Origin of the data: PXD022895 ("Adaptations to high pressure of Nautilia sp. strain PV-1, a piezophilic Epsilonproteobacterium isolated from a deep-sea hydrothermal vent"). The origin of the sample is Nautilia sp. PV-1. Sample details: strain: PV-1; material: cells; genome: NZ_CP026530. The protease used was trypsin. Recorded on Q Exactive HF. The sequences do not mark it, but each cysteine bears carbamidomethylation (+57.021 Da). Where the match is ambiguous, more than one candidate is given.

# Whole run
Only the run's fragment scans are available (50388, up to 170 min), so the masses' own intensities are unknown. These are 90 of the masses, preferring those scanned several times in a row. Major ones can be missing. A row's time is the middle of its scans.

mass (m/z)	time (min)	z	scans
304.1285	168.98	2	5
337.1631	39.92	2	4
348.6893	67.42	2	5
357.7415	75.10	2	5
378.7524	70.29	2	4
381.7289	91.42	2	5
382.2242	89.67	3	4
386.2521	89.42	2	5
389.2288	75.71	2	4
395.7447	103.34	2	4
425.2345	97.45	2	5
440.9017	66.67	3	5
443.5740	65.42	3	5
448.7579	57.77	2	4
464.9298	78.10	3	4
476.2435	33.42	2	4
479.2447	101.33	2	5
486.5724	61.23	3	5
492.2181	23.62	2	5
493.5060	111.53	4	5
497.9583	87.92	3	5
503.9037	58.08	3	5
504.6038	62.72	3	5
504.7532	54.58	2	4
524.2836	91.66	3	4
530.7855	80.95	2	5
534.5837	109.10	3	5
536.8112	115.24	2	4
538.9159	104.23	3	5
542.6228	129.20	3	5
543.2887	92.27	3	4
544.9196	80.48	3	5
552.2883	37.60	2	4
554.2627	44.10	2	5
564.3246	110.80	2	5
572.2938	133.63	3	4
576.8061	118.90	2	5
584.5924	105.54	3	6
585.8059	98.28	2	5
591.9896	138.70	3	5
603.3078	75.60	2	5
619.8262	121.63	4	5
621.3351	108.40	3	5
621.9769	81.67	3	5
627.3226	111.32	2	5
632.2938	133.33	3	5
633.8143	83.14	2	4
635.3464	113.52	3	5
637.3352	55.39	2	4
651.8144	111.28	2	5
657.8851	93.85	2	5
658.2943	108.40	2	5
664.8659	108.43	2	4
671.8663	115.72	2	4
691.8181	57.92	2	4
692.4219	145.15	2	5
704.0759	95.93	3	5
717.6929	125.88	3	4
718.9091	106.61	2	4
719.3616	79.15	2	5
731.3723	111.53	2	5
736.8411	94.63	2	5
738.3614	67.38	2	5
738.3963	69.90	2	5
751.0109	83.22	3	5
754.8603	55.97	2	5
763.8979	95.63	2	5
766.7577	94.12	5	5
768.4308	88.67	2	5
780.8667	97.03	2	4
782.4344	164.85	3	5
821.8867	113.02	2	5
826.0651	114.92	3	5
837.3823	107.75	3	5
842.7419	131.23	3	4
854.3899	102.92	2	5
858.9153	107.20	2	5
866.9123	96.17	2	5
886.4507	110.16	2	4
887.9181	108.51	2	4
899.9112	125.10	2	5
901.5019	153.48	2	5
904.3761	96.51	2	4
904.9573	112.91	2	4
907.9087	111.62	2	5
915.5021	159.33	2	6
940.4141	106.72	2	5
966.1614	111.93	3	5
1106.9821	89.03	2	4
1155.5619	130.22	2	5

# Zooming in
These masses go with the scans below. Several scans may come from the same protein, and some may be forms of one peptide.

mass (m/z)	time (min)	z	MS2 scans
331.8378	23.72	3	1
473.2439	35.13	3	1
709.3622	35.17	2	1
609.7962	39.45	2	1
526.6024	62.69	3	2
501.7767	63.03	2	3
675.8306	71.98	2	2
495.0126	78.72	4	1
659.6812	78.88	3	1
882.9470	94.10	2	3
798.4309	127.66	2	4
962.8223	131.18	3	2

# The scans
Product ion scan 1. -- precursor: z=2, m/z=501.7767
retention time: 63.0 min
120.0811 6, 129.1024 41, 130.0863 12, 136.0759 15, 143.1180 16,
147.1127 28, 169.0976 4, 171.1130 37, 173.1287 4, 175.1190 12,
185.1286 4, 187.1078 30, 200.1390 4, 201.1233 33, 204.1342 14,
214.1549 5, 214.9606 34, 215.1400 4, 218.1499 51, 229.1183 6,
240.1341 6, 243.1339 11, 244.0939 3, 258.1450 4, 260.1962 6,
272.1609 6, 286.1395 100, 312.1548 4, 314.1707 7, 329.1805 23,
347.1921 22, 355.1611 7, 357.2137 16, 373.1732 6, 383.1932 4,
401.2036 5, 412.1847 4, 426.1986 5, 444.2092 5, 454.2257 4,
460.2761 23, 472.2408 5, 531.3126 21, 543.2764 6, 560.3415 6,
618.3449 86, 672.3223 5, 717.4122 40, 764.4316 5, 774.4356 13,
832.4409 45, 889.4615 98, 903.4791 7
Suggested sequence: LGDVSALEAK
Probability: 0.99
From: Chaperone protein DnaK (dnaK, B9L8Z0, Nautilia profundicola)
Interpreted peaks:
y(1)-H2O: 129.1024
y(1)-NH3: 130.0863
a(2): 143.1180
y(1): 147.1127
internal VS-H2O: 169.0976
b(2): 171.1130
internal AL: 185.1286
internal VS: 187.1078
y(2)-H2O: 200.1390
y(2)-NH3: 201.1233
internal LE-CO: 215.1400
y(2): 218.1499
internal LE: 243.1339
a(3): 258.1450
internal SAL: 272.1609
b(3): 286.1395
internal ALE: 314.1707
y(3)-H2O: 329.1805
y(3): 347.1921
internal DVSA: 373.1732
internal SALE: 401.2036
b(5)-H2O: 454.2257
y(4): 460.2761
b(5): 472.2408
y(5): 531.3126
b(6): 543.2764
y(6): 618.3449
y(7): 717.4122
y(8): 832.4409
y(9): 889.4615

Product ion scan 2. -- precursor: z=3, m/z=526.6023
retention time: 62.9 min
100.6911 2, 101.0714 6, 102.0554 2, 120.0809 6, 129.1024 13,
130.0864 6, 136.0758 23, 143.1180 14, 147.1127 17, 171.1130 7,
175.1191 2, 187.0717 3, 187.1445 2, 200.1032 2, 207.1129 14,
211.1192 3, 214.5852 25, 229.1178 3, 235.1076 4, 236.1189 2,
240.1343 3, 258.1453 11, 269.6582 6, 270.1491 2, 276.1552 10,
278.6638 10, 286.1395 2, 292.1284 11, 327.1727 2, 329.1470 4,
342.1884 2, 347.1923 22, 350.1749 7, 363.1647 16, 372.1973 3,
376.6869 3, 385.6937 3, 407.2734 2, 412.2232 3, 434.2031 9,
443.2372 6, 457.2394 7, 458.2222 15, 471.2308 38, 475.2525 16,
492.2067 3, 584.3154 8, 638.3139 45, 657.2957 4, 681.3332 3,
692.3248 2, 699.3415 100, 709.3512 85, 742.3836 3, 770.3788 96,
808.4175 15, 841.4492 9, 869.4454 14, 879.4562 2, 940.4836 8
Suggested sequence: ARNELDAVAYQAEK
Probability: 0.99
From: Chaperone protein DnaK (dnaK, B9L8Z0, Nautilia profundicola)
Interpreted peaks:
Q immonium: 101.0714
E immonium: 102.0554
y(1)-H2O: 129.1024
y(1)-NH3: 130.0864
Y immonium: 136.0758
internal AV-CO: 143.1180
y(1): 147.1127
internal AV: 171.1130
internal DA: 187.0717
internal QA: 200.1032
internal AY-CO: 207.1129
b(2)-NH3: 211.1192
internal LD: 229.1178
internal AY: 235.1076
b(4)++: 236.1189
y(2)-H2O: 258.1453
y(2): 276.1552
internal DAV: 286.1395
internal YQ: 292.1284
internal QAE: 329.1470
b(3): 342.1884
y(3): 347.1923
b(6)++: 350.1749
internal AYQ: 363.1647
b(7)-H2O++: 376.6869
b(7)++: 385.6937
internal AYQA: 434.2031
a(4): 443.2372
y(4)-H2O: 457.2394
y(4)-NH3: 458.2222
b(4): 471.2308
y(4): 475.2525
internal YQAE: 492.2067
b(5): 584.3154
y(5): 638.3139
b(6)-H2O: 681.3332
y(6)-NH3: 692.3248
b(6): 699.3415
y(6): 709.3512
a(7): 742.3836
b(7): 770.3788
y(7): 808.4175
a(8): 841.4492
b(8): 869.4454
y(8): 879.4562
b(9): 940.4836

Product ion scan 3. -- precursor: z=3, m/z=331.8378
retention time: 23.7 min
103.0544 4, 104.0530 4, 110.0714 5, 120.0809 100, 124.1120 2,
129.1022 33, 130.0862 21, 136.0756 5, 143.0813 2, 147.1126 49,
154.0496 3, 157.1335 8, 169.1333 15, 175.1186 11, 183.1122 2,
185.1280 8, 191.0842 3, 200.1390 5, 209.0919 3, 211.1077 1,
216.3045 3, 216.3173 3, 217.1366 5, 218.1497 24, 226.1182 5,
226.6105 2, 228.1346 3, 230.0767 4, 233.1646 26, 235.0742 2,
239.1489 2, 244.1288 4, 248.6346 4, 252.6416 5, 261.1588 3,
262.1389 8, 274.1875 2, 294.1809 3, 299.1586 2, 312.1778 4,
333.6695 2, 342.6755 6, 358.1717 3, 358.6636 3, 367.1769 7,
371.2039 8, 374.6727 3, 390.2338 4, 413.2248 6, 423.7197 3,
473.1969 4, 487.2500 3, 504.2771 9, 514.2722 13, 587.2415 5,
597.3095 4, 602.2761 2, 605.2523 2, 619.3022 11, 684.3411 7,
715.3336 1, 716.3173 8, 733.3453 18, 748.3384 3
Suggested sequence: FINDNKDK
Probability: 0.99
From: Chaperone protein DnaK (dnaK, B9L8Z0, Nautilia profundicola)
Interpreted peaks:
F immonium: 120.0809
y(1)-H2O: 129.1022
y(1)-NH3: 130.0862
y(1): 147.1126
internal IN-CO: 200.1390
internal IN: 228.1346
internal ND: 230.0767
a(2): 233.1646
y(2)-H2O: 244.1288
y(4)++: 252.6416
b(2): 261.1588
y(2): 262.1389
b(3)-NH3: 358.1717
y(6)-NH3++: 358.6636
y(6)++: 367.1769
y(3): 390.2338
y(7)++: 423.7197
b(4)-NH3: 473.1969
y(4)-NH3: 487.2500
y(4): 504.2771
b(5)-NH3: 587.2415
y(5)-NH3: 602.2761
y(5): 619.3022
b(6)-NH3: 715.3336
y(6)-NH3: 716.3173
y(6): 733.3453

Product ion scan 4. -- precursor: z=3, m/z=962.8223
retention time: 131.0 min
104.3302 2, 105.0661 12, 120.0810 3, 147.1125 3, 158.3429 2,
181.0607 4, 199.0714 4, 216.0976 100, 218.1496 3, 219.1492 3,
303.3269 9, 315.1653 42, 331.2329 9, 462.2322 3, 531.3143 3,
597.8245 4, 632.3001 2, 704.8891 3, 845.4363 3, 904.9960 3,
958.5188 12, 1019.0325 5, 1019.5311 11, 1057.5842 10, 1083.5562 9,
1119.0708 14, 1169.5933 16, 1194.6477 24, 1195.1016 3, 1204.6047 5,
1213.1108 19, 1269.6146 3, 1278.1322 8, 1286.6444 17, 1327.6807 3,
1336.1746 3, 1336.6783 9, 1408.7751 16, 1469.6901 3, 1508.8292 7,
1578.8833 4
Suggested sequence: SQVFSTAEDNQTAVTIHVLQGEAELAK
Probability: 0.99
From: Chaperone protein DnaK (dnaK, B9L8Z0, Nautilia profundicola)
Interpreted peaks:
F immonium: 120.0810
y(1): 147.1125
b(2)-NH3: 199.0714
b(2): 216.0976
y(2): 218.1496
b(3): 315.1653
y(3): 331.2329
b(4): 462.2322
y(5): 531.3143
y(11)++: 597.8245
b(6)-H2O: 632.3001
y(13)++: 704.8891
y(8): 845.4363
y(9): 958.5188
y(19)++: 1019.0325
y(19)++ iso1: 1019.5311
y(10): 1057.5842
y(20)++: 1083.5562
y(21)++: 1119.0708
y(22)++: 1169.5933
y(11): 1194.6477
y(23)-NH3++: 1204.6047
y(23)++: 1213.1108
b(24)-H2O++: 1269.6146
y(24)-NH3++: 1278.1322
y(24)++: 1286.6444
y(25)++: 1336.1746
y(25)++ iso1: 1336.6783
y(13): 1408.7751
y(15): 1578.8833

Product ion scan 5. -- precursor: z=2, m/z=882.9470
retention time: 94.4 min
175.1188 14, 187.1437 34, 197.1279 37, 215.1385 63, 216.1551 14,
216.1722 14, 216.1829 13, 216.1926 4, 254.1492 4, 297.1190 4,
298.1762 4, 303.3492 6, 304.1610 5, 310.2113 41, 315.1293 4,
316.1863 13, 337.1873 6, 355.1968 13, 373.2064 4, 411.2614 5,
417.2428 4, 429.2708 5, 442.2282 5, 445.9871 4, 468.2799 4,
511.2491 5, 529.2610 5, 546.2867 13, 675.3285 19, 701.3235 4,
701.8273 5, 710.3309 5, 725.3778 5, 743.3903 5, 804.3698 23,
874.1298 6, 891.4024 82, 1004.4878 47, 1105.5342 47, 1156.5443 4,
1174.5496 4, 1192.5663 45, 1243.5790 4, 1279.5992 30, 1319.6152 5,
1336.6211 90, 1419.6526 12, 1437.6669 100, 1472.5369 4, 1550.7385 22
Suggested sequence: ITITGSSTLSEEEIER
Probability: 0.99
From: Chaperone protein DnaK (dnaK, B9L8Z0, Nautilia profundicola)
Interpreted peaks:
y(1): 175.1188
a(2): 187.1437
b(2)-H2O: 197.1279
b(2): 215.1385
internal TIT-H2O: 298.1762
y(2): 304.1610
b(3)-H2O: 310.2113
internal TIT: 316.1863
internal TITG: 373.2064
b(4)-H2O: 411.2614
y(3): 417.2428
b(4): 429.2708
b(5)-H2O: 468.2799
y(4)-NH3: 529.2610
y(4): 546.2867
y(5): 675.3285
y(13)-H2O++: 710.3309
b(8)-H2O: 743.3903
y(6): 804.3698
y(7): 891.4024
y(8): 1004.4878
y(9): 1105.5342
y(10)-H2O: 1174.5496
y(10): 1192.5663
y(11): 1279.5992
y(12): 1336.6211
y(13)-H2O: 1419.6526
y(13): 1437.6669
y(14): 1550.7385

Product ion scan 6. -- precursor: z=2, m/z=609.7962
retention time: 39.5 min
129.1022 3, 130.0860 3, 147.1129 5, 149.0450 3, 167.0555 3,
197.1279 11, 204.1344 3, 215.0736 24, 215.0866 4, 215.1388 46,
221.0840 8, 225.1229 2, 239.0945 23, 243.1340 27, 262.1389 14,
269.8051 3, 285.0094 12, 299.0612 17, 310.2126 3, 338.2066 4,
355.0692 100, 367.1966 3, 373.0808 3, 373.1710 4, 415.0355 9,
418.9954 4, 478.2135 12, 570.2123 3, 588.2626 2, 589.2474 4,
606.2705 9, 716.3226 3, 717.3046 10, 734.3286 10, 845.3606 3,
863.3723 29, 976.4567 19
Suggested sequence: ELIEQQSEDK
Probability: 0.99
From: Chaperone protein DnaK (dnaK, B9L8Z0, Nautilia profundicola)
Interpreted peaks:
y(1)-H2O: 129.1022
y(1)-NH3: 130.0860
y(1): 147.1129
a(2): 215.1388
b(2)-H2O: 225.1229
b(2): 243.1340
y(2): 262.1389
b(3)-H2O: 338.2066
y(3)-H2O: 373.1710
y(4): 478.2135
y(5)-H2O: 588.2626
y(5)-NH3: 589.2474
y(5): 606.2705
y(6)-H2O: 716.3226
y(6)-NH3: 717.3046
y(6): 734.3286
y(7)-H2O: 845.3606
y(7): 863.3723
y(8): 976.4567

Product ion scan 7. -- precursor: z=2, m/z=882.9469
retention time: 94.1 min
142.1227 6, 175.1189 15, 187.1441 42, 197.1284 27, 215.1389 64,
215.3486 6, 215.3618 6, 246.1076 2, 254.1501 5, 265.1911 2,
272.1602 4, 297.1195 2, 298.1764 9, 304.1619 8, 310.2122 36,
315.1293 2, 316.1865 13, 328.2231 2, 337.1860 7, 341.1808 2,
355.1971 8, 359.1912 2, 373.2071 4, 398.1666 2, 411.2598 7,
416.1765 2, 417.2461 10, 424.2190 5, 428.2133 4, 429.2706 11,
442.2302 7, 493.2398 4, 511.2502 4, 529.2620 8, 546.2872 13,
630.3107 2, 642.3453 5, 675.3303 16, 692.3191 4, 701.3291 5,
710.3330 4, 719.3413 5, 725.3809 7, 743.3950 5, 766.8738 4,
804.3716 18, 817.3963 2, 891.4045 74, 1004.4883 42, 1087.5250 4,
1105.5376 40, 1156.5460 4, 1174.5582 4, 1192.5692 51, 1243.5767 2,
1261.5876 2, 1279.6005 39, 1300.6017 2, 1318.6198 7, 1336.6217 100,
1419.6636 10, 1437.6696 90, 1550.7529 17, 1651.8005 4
The same precursor as scan 5 and at about the same time. Recurring here: scan 5's y(7), y(8), y(9), y(10), y(11), y(12), y(13) and y(14).
Suggested sequence: ITITGSSTLSEEEIER
Probability: 0.99
From: Chaperone protein DnaK (dnaK, B9L8Z0, Nautilia profundicola)
Interpreted peaks:
y(1): 175.1189
a(2): 187.1441
b(2)-H2O: 197.1284
b(2): 215.1389
internal TGS: 246.1076
internal ITG-H2O: 254.1501
internal ITG: 272.1602
internal TIT-H2O: 298.1764
y(2): 304.1619
b(3)-H2O: 310.2122
internal TIT: 316.1865
b(3): 328.2231
internal ITGS: 359.1912
internal TITG: 373.2071
b(4)-H2O: 411.2598
y(3): 417.2461
b(4): 429.2706
y(4)-NH3: 529.2620
y(4): 546.2872
b(7)-H2O: 642.3453
y(5): 675.3303
y(13)-H2O++: 710.3330
y(13)++: 719.3413
b(8)-H2O: 743.3950
y(14)-H2O++: 766.8738
y(6): 804.3716
y(15)-H2O++: 817.3963
y(7): 891.4045
y(8): 1004.4883
y(9)-H2O: 1087.5250
y(9): 1105.5376
y(10)-H2O: 1174.5582
y(10): 1192.5692
y(11)-H2O: 1261.5876
y(11): 1279.6005
y(12)-H2O: 1318.6198
y(12): 1336.6217
y(13)-H2O: 1419.6636
y(13): 1437.6696
y(14): 1550.7529
y(15): 1651.8005

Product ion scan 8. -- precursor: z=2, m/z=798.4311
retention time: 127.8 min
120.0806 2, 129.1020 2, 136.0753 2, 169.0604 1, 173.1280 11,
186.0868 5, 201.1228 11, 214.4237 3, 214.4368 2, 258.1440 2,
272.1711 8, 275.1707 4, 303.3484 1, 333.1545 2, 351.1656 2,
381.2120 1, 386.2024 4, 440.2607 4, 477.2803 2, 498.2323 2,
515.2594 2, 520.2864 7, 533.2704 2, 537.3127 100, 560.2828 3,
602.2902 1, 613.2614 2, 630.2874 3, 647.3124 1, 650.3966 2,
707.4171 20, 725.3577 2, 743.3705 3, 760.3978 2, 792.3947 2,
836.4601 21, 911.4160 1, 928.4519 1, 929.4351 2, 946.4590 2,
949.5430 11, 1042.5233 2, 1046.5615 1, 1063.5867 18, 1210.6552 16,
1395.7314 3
Suggested sequence: SLGQFNLEGIPPAPR
Probability: 0.99
From: Chaperone protein DnaK (dnaK, B9L8Z0, Nautilia profundicola)
Interpreted peaks:
F immonium: 120.0806
a(2): 173.1280
internal GQ: 186.0868
b(2): 201.1228
b(3): 258.1440
y(2): 272.1711
internal GQF: 333.1545
b(4): 386.2024
y(4): 440.2607
b(5)-H2O: 515.2594
y(5)-NH3: 520.2864
b(5): 533.2704
y(5): 537.3127
b(6)-NH3: 630.2874
b(6): 647.3124
y(6): 650.3966
y(7): 707.4171
b(7)-NH3: 743.3705
b(7): 760.3978
y(8): 836.4601
b(9)-H2O: 928.4519
b(9)-NH3: 929.4351
b(9): 946.4590
y(9): 949.5430
b(10)-NH3: 1042.5233
y(10)-NH3: 1046.5615
y(10): 1063.5867
y(11): 1210.6552
y(13): 1395.7314

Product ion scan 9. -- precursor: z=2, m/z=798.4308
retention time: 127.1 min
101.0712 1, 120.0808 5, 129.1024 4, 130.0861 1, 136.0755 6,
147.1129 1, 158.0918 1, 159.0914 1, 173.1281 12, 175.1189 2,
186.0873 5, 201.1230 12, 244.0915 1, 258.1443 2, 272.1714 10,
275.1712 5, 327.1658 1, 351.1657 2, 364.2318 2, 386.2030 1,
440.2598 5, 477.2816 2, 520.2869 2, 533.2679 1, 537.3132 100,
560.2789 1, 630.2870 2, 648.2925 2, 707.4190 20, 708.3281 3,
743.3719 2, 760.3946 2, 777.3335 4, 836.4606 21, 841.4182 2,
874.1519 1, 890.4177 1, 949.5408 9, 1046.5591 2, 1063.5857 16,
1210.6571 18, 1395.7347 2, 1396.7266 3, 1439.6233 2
The same precursor as scan 8. Shared peaks include scan 8's y(4), y(5), y(7), y(8), y(9), y(10), y(11) and y(13).
Suggested sequence: SLGQFNLEGIPPAPR
Probability: 0.99
From: Chaperone protein DnaK (dnaK, B9L8Z0, Nautilia profundicola)
Interpreted peaks:
Q immonium: 101.0712
F immonium: 120.0808
y(1)-NH3: 158.0918
a(2): 173.1281
y(1): 175.1189
internal GQ: 186.0873
b(2): 201.1230
b(3): 258.1443
y(2): 272.1714
b(4): 386.2030
y(4): 440.2598
y(5)-NH3: 520.2869
b(5): 533.2679
y(5): 537.3132
b(6)-NH3: 630.2870
y(7): 707.4190
b(7)-NH3: 743.3719
b(7): 760.3946
y(8): 836.4606
y(9): 949.5408
y(10)-NH3: 1046.5591
y(10): 1063.5857
y(11): 1210.6571
y(13): 1395.7347
y(13) iso1: 1396.7266

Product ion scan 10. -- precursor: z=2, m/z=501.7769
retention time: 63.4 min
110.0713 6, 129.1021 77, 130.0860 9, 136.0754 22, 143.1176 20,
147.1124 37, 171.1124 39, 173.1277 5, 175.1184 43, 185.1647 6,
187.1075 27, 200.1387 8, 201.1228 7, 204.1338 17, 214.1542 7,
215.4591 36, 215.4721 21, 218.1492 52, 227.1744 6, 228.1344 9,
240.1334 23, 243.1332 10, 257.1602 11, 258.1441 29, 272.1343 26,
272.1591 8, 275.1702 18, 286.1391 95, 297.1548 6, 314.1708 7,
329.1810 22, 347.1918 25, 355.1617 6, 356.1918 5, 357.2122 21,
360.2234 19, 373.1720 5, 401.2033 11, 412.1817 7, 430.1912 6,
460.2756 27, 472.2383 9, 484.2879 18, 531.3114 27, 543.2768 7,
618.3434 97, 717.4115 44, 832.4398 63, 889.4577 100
The same precursor as scan 1 and at about the same time. Shared peaks include scan 1's y(2), y(3), y(4), y(5), y(6), y(7), y(8) and y(9).
Suggested sequence: LGDVSALEAK
Probability: 0.99
From: Chaperone protein DnaK (dnaK, B9L8Z0, Nautilia profundicola)
Interpreted peaks:
y(1)-H2O: 129.1021
y(1)-NH3: 130.0860
a(2): 143.1176
y(1): 147.1124
b(2): 171.1124
internal VS: 187.1075
y(2)-H2O: 200.1387
y(2)-NH3: 201.1228
y(2): 218.1492
internal LE: 243.1332
a(3): 258.1441
internal SAL: 272.1591
b(3): 286.1391
internal ALE: 314.1708
y(3)-H2O: 329.1810
y(3): 347.1918
internal DVSA: 373.1720
internal SALE: 401.2033
y(4): 460.2756
b(5): 472.2383
y(5): 531.3114
b(6): 543.2768
y(6): 618.3434
y(7): 717.4115
y(8): 832.4398
y(9): 889.4577

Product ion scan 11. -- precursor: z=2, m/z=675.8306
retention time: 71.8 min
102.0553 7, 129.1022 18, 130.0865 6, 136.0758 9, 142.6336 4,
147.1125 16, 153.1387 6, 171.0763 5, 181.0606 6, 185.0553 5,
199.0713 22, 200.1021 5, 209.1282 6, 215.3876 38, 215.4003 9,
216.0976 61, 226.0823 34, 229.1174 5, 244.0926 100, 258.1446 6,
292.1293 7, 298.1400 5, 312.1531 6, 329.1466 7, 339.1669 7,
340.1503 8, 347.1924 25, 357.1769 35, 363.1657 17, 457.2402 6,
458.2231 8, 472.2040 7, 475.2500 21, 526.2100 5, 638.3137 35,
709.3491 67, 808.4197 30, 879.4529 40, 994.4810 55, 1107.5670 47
Relative to scan 2, this peptide measures about 227.14 Da lighter. Shared peaks include that scan's y(1), y(3), y(4), y(5), y(6), y(7) and y(8). Shifted by that mass: scan 2's b(4) to 244.0926 (b(2) here), b(5) to 357.1769 (b(3) here), b(6) to 472.2040 (b(4) here).
Suggested sequence: NELDAVAYQAEK
Probability: 0.99
From: Chaperone protein DnaK (dnaK, B9L8Z0, Nautilia profundicola)
Interpreted peaks:
E immonium: 102.0553
y(1)-H2O: 129.1022
y(1)-NH3: 130.0865
Y immonium: 136.0758
y(1): 147.1125
internal QA: 200.1021
a(2): 216.0976
b(2)-H2O: 226.0823
internal LD: 229.1174
b(2): 244.0926
y(2)-H2O: 258.1446
internal YQ: 292.1293
internal QAE: 329.1466
b(3)-H2O: 339.1669
b(3)-NH3: 340.1503
y(3): 347.1924
b(3): 357.1769
internal AYQ: 363.1657
y(4)-H2O: 457.2402
y(4)-NH3: 458.2231
b(4): 472.2040
y(4): 475.2500
b(5)-NH3: 526.2100
y(5): 638.3137
y(6): 709.3491
y(7): 808.4197
y(8): 879.4529
y(9): 994.4810
y(10): 1107.5670

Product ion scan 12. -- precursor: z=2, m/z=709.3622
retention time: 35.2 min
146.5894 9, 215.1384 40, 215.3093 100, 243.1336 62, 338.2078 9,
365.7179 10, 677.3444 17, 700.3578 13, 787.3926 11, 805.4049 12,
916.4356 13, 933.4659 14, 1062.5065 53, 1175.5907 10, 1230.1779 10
Against scan 6, the neutral mass is about 199.13 Da heavier. Shared peaks include that scan's b(2). Shifted by that mass: scan 6's y(4) to 677.3444 (y(6) here), y(5) to 805.4049 (y(7) here), y(6) to 933.4659 (y(8) here), y(7) to 1062.5065 (y(9) here), y(8) to 1175.5907 (y(10) here).
Suggested sequence: ELIEQQSEDKAK
Probability: 0.90
From: Chaperone protein DnaK (dnaK, B9L8Z0, Nautilia profundicola)
Interpreted peaks:
a(2): 215.1384
b(2): 243.1336
b(3)-H2O: 338.2078
y(6): 677.3444
p-H2O++: 700.3578
y(7)-H2O: 787.3926
y(7): 805.4049
y(8)-NH3: 916.4356
y(8): 933.4659
y(9): 1062.5065
y(10): 1175.5907

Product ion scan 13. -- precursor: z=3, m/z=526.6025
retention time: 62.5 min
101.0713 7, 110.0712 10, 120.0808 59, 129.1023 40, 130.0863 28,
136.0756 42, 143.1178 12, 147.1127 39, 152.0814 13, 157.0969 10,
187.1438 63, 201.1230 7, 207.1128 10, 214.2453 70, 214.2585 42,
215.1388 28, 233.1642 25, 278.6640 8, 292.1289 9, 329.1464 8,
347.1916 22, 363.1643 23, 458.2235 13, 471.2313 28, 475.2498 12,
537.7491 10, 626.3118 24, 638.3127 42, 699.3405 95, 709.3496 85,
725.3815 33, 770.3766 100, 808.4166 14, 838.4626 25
Same precursor as scan 2 and at about the same time. Recurring here: that scan's b(6), b(7), y(1), y(3), y(4), y(5), y(6) and y(7).
Suggested sequence: ARNELDAVAYQAEK
Probability: 0.99
From: Chaperone protein DnaK (dnaK, B9L8Z0, Nautilia profundicola)
Interpreted peaks:
Q immonium: 101.0713
y(1)-H2O: 129.1023
y(1)-NH3: 130.0863
Y immonium: 136.0756
y(1): 147.1127
internal YQ: 292.1289
internal QAE: 329.1464
y(3): 347.1916
internal AYQ: 363.1643
y(4)-NH3: 458.2235
b(4): 471.2313
y(4): 475.2498
y(5): 638.3127
b(6): 699.3405
y(6): 709.3496
b(7): 770.3766
y(7): 808.4166

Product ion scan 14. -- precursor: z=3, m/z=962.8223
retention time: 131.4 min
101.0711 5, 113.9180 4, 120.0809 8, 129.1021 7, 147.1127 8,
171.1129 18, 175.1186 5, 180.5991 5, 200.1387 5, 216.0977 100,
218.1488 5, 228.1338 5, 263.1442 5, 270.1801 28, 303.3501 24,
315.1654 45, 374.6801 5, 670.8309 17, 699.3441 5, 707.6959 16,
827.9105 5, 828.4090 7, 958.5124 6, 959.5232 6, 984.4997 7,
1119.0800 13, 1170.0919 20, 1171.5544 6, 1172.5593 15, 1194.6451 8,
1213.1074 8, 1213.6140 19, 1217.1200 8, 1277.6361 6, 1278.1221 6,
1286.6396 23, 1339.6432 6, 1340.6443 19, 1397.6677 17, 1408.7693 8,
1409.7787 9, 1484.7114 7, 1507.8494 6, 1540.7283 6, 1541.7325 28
The same precursor as scan 4 and at about the same time. Shared peaks include scan 4's y(1), y(2), y(9), y(11), y(13), y(21)++, y(23)++ and y(24)++.
Suggested sequence: SQVFSTAEDNQTAVTIHVLQGEAELAK
Probability: 0.90
From: Chaperone protein DnaK (dnaK, B9L8Z0, Nautilia profundicola)
Interpreted peaks:
Q immonium: 101.0711
F immonium: 120.0809
y(1)-H2O: 129.1021
y(1): 147.1127
y(2)-H2O: 200.1387
b(2): 216.0977
y(2): 218.1488
internal QV: 228.1338
b(3): 315.1654
y(8)-NH3: 828.4090
y(9): 958.5124
y(9) iso1: 959.5232
y(21)++: 1119.0800
y(11): 1194.6451
y(23)++: 1213.1074
y(23)++ iso1: 1213.6140
y(24)-H2O++: 1277.6361
y(24)-NH3++: 1278.1221
y(24)++: 1286.6396
y(13): 1408.7693
y(13) iso1: 1409.7787
y(14): 1507.8494
Another precursor seems to contribute: VAVIGSGPAGMSCATYLLR (2+), giving b(2) 171.1129, y(1) 175.1186, b(3) 270.1801, y(10) 1171.5544, y(12) 1339.6432, y(15) 1540.7283

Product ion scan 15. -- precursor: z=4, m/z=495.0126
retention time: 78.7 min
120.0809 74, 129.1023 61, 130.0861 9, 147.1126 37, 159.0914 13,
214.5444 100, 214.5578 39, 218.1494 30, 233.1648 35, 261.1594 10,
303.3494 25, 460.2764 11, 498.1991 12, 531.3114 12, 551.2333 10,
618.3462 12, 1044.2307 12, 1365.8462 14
Relative to scan 10, this peptide measures about 974.48 Da heavier. The peaks in common include that scan's y(1), y(2), y(4), y(5) and y(6).
Suggested sequence: FINDNKDKLGDVSALEAK
Probability: 0.90
From: Chaperone protein DnaK (dnaK, B9L8Z0, Nautilia profundicola)
Interpreted peaks:
F immonium: 120.0809
y(1)-H2O: 129.1023
y(1)-NH3: 130.0861
y(1): 147.1126
y(2): 218.1494
a(2): 233.1648
b(2): 261.1594
y(4): 460.2764
y(5): 531.3114
y(6): 618.3462

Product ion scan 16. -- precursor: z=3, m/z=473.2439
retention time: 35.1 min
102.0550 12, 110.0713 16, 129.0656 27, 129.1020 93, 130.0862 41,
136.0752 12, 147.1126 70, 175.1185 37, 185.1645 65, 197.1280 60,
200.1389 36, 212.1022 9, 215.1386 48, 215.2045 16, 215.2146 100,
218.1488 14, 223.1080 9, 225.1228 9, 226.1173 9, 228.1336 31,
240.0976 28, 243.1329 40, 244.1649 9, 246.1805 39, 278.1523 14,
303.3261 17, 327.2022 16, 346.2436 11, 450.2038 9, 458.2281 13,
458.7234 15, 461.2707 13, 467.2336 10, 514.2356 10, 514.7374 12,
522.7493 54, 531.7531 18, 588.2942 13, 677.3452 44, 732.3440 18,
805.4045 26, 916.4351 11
The same neutral mass as scan 12, at another charge and at about the same time. Recurring here: that scan's b(2), y(6) and y(7).
Suggested sequence: ELIEQQSEDKAK
Probability: 0.99
From: Chaperone protein DnaK (dnaK, B9L8Z0, Nautilia profundicola)
Interpreted peaks:
a(1): 102.0550
y(1)-H2O: 129.1020
y(1)-NH3: 130.0862
y(1): 147.1126
y(2)-H2O: 200.1389
a(2): 215.1386
y(2): 218.1488
b(2)-H2O: 225.1228
b(2): 243.1329
y(3): 346.2436
y(8)-H2O++: 458.2281
y(8)-NH3++: 458.7234
y(4): 461.2707
y(8)++: 467.2336
y(9)-H2O++: 522.7493
y(9)++: 531.7531
y(10)++: 588.2942
y(6): 677.3452
y(7): 805.4045
y(8)-NH3: 916.4351

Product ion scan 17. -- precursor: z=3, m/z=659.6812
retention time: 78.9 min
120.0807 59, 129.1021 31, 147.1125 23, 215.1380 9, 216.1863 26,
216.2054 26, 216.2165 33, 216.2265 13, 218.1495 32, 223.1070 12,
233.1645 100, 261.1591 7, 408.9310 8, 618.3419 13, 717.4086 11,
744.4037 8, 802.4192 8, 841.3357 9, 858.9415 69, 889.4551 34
Same neutral mass as scan 15, at another charge and at about the same time. The peaks in common include scan 15's b(2), y(1), y(2) and y(6).
Suggested sequence: FINDNKDKLGDVSALEAK
Probability: 0.90
From: Chaperone protein DnaK (dnaK, B9L8Z0, Nautilia profundicola)
Interpreted peaks:
F immonium: 120.0807
y(1)-H2O: 129.1021
y(1): 147.1125
y(2): 218.1495
a(2): 233.1645
b(2): 261.1591
y(6): 618.3419
y(7): 717.4086
y(14)++: 744.4037
y(16)++: 858.9415
y(9): 889.4551

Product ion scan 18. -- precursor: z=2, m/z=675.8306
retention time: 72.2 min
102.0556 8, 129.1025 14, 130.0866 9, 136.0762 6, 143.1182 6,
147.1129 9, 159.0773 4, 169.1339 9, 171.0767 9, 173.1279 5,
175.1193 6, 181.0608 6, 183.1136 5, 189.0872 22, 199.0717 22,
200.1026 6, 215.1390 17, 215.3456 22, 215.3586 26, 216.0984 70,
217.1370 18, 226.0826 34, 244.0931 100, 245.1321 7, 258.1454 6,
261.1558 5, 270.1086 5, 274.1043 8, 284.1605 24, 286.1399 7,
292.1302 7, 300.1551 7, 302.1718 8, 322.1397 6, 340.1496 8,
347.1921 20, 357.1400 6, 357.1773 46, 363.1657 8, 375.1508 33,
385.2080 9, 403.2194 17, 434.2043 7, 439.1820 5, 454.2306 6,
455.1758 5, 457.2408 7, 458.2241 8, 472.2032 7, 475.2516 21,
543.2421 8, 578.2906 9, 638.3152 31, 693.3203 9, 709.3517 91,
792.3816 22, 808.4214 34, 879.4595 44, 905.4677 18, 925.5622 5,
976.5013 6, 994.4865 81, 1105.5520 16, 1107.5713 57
Same precursor as scan 11 and at about the same time. Shared peaks include that scan's y(3), y(4), y(5), y(6), y(7), y(8), y(9) and y(10).
Suggested sequence: NELDAVAYQAEK
Probability: 0.99
From: Chaperone protein DnaK (dnaK, B9L8Z0, Nautilia profundicola)
Interpreted peaks:
E immonium: 102.0556
y(1)-H2O: 129.1025
y(1)-NH3: 130.0866
Y immonium: 136.0762
y(1): 147.1129
internal QA: 200.1026
a(2): 216.0984
b(2)-H2O: 226.0826
b(2): 244.0931
y(2)-H2O: 258.1454
internal DAV: 286.1399
internal YQ: 292.1302
internal LDA: 300.1551
b(3)-NH3: 340.1496
y(3): 347.1921
b(3): 357.1773
internal AYQ: 363.1657
internal AYQA: 434.2043
b(4)-NH3: 455.1758
y(4)-H2O: 457.2408
y(4)-NH3: 458.2241
b(4): 472.2032
y(4): 475.2516
b(5): 543.2421
y(5): 638.3152
y(6): 709.3517
y(7): 808.4214
y(8): 879.4595
y(9): 994.4865
y(10): 1107.5713
Another precursor seems to contribute: LMEAIVDSNTTR (2+), giving y(1) 175.1193, b(2) 245.1321, y(5) 578.2906, y(6) 693.3203, y(7) 792.3816, y(8) 905.4677, y(9) 976.5013, y(10) 1105.5520

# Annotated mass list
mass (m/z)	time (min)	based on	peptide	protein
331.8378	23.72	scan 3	FINDNKDK	dnaK
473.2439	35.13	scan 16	ELIEQQSEDKAK	dnaK
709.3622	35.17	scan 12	ELIEQQSEDKAK	dnaK
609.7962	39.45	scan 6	ELIEQQSEDK	dnaK
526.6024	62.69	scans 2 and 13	ARNELDAVAYQAEK	dnaK
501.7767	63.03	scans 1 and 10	LGDVSALEAK	dnaK
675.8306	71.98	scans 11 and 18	NELDAVAYQAEK	dnaK
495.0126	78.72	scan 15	FINDNKDKLGDVSALEAK	dnaK
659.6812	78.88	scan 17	FINDNKDKLGDVSALEAK	dnaK
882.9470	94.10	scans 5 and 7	ITITGSSTLSEEEIER	dnaK
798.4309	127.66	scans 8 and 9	SLGQFNLEGIPPAPR	dnaK
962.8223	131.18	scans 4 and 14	SQVFSTAEDNQTAVTIHVLQGEAELAK	dnaK

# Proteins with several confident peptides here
- Scans 1, 2, 3, 4, 5, 6, 7, 8, 9, 10, 11, 12, 13, 14, 15, 16, 17 and 18: 10 peptides of Chaperone protein DnaK (dnaK, B9L8Z0, Nautilia profundicola). These scans cover residues 418-444, 448-462, 494-509, 530-561 and 567-578 of its 626 residues.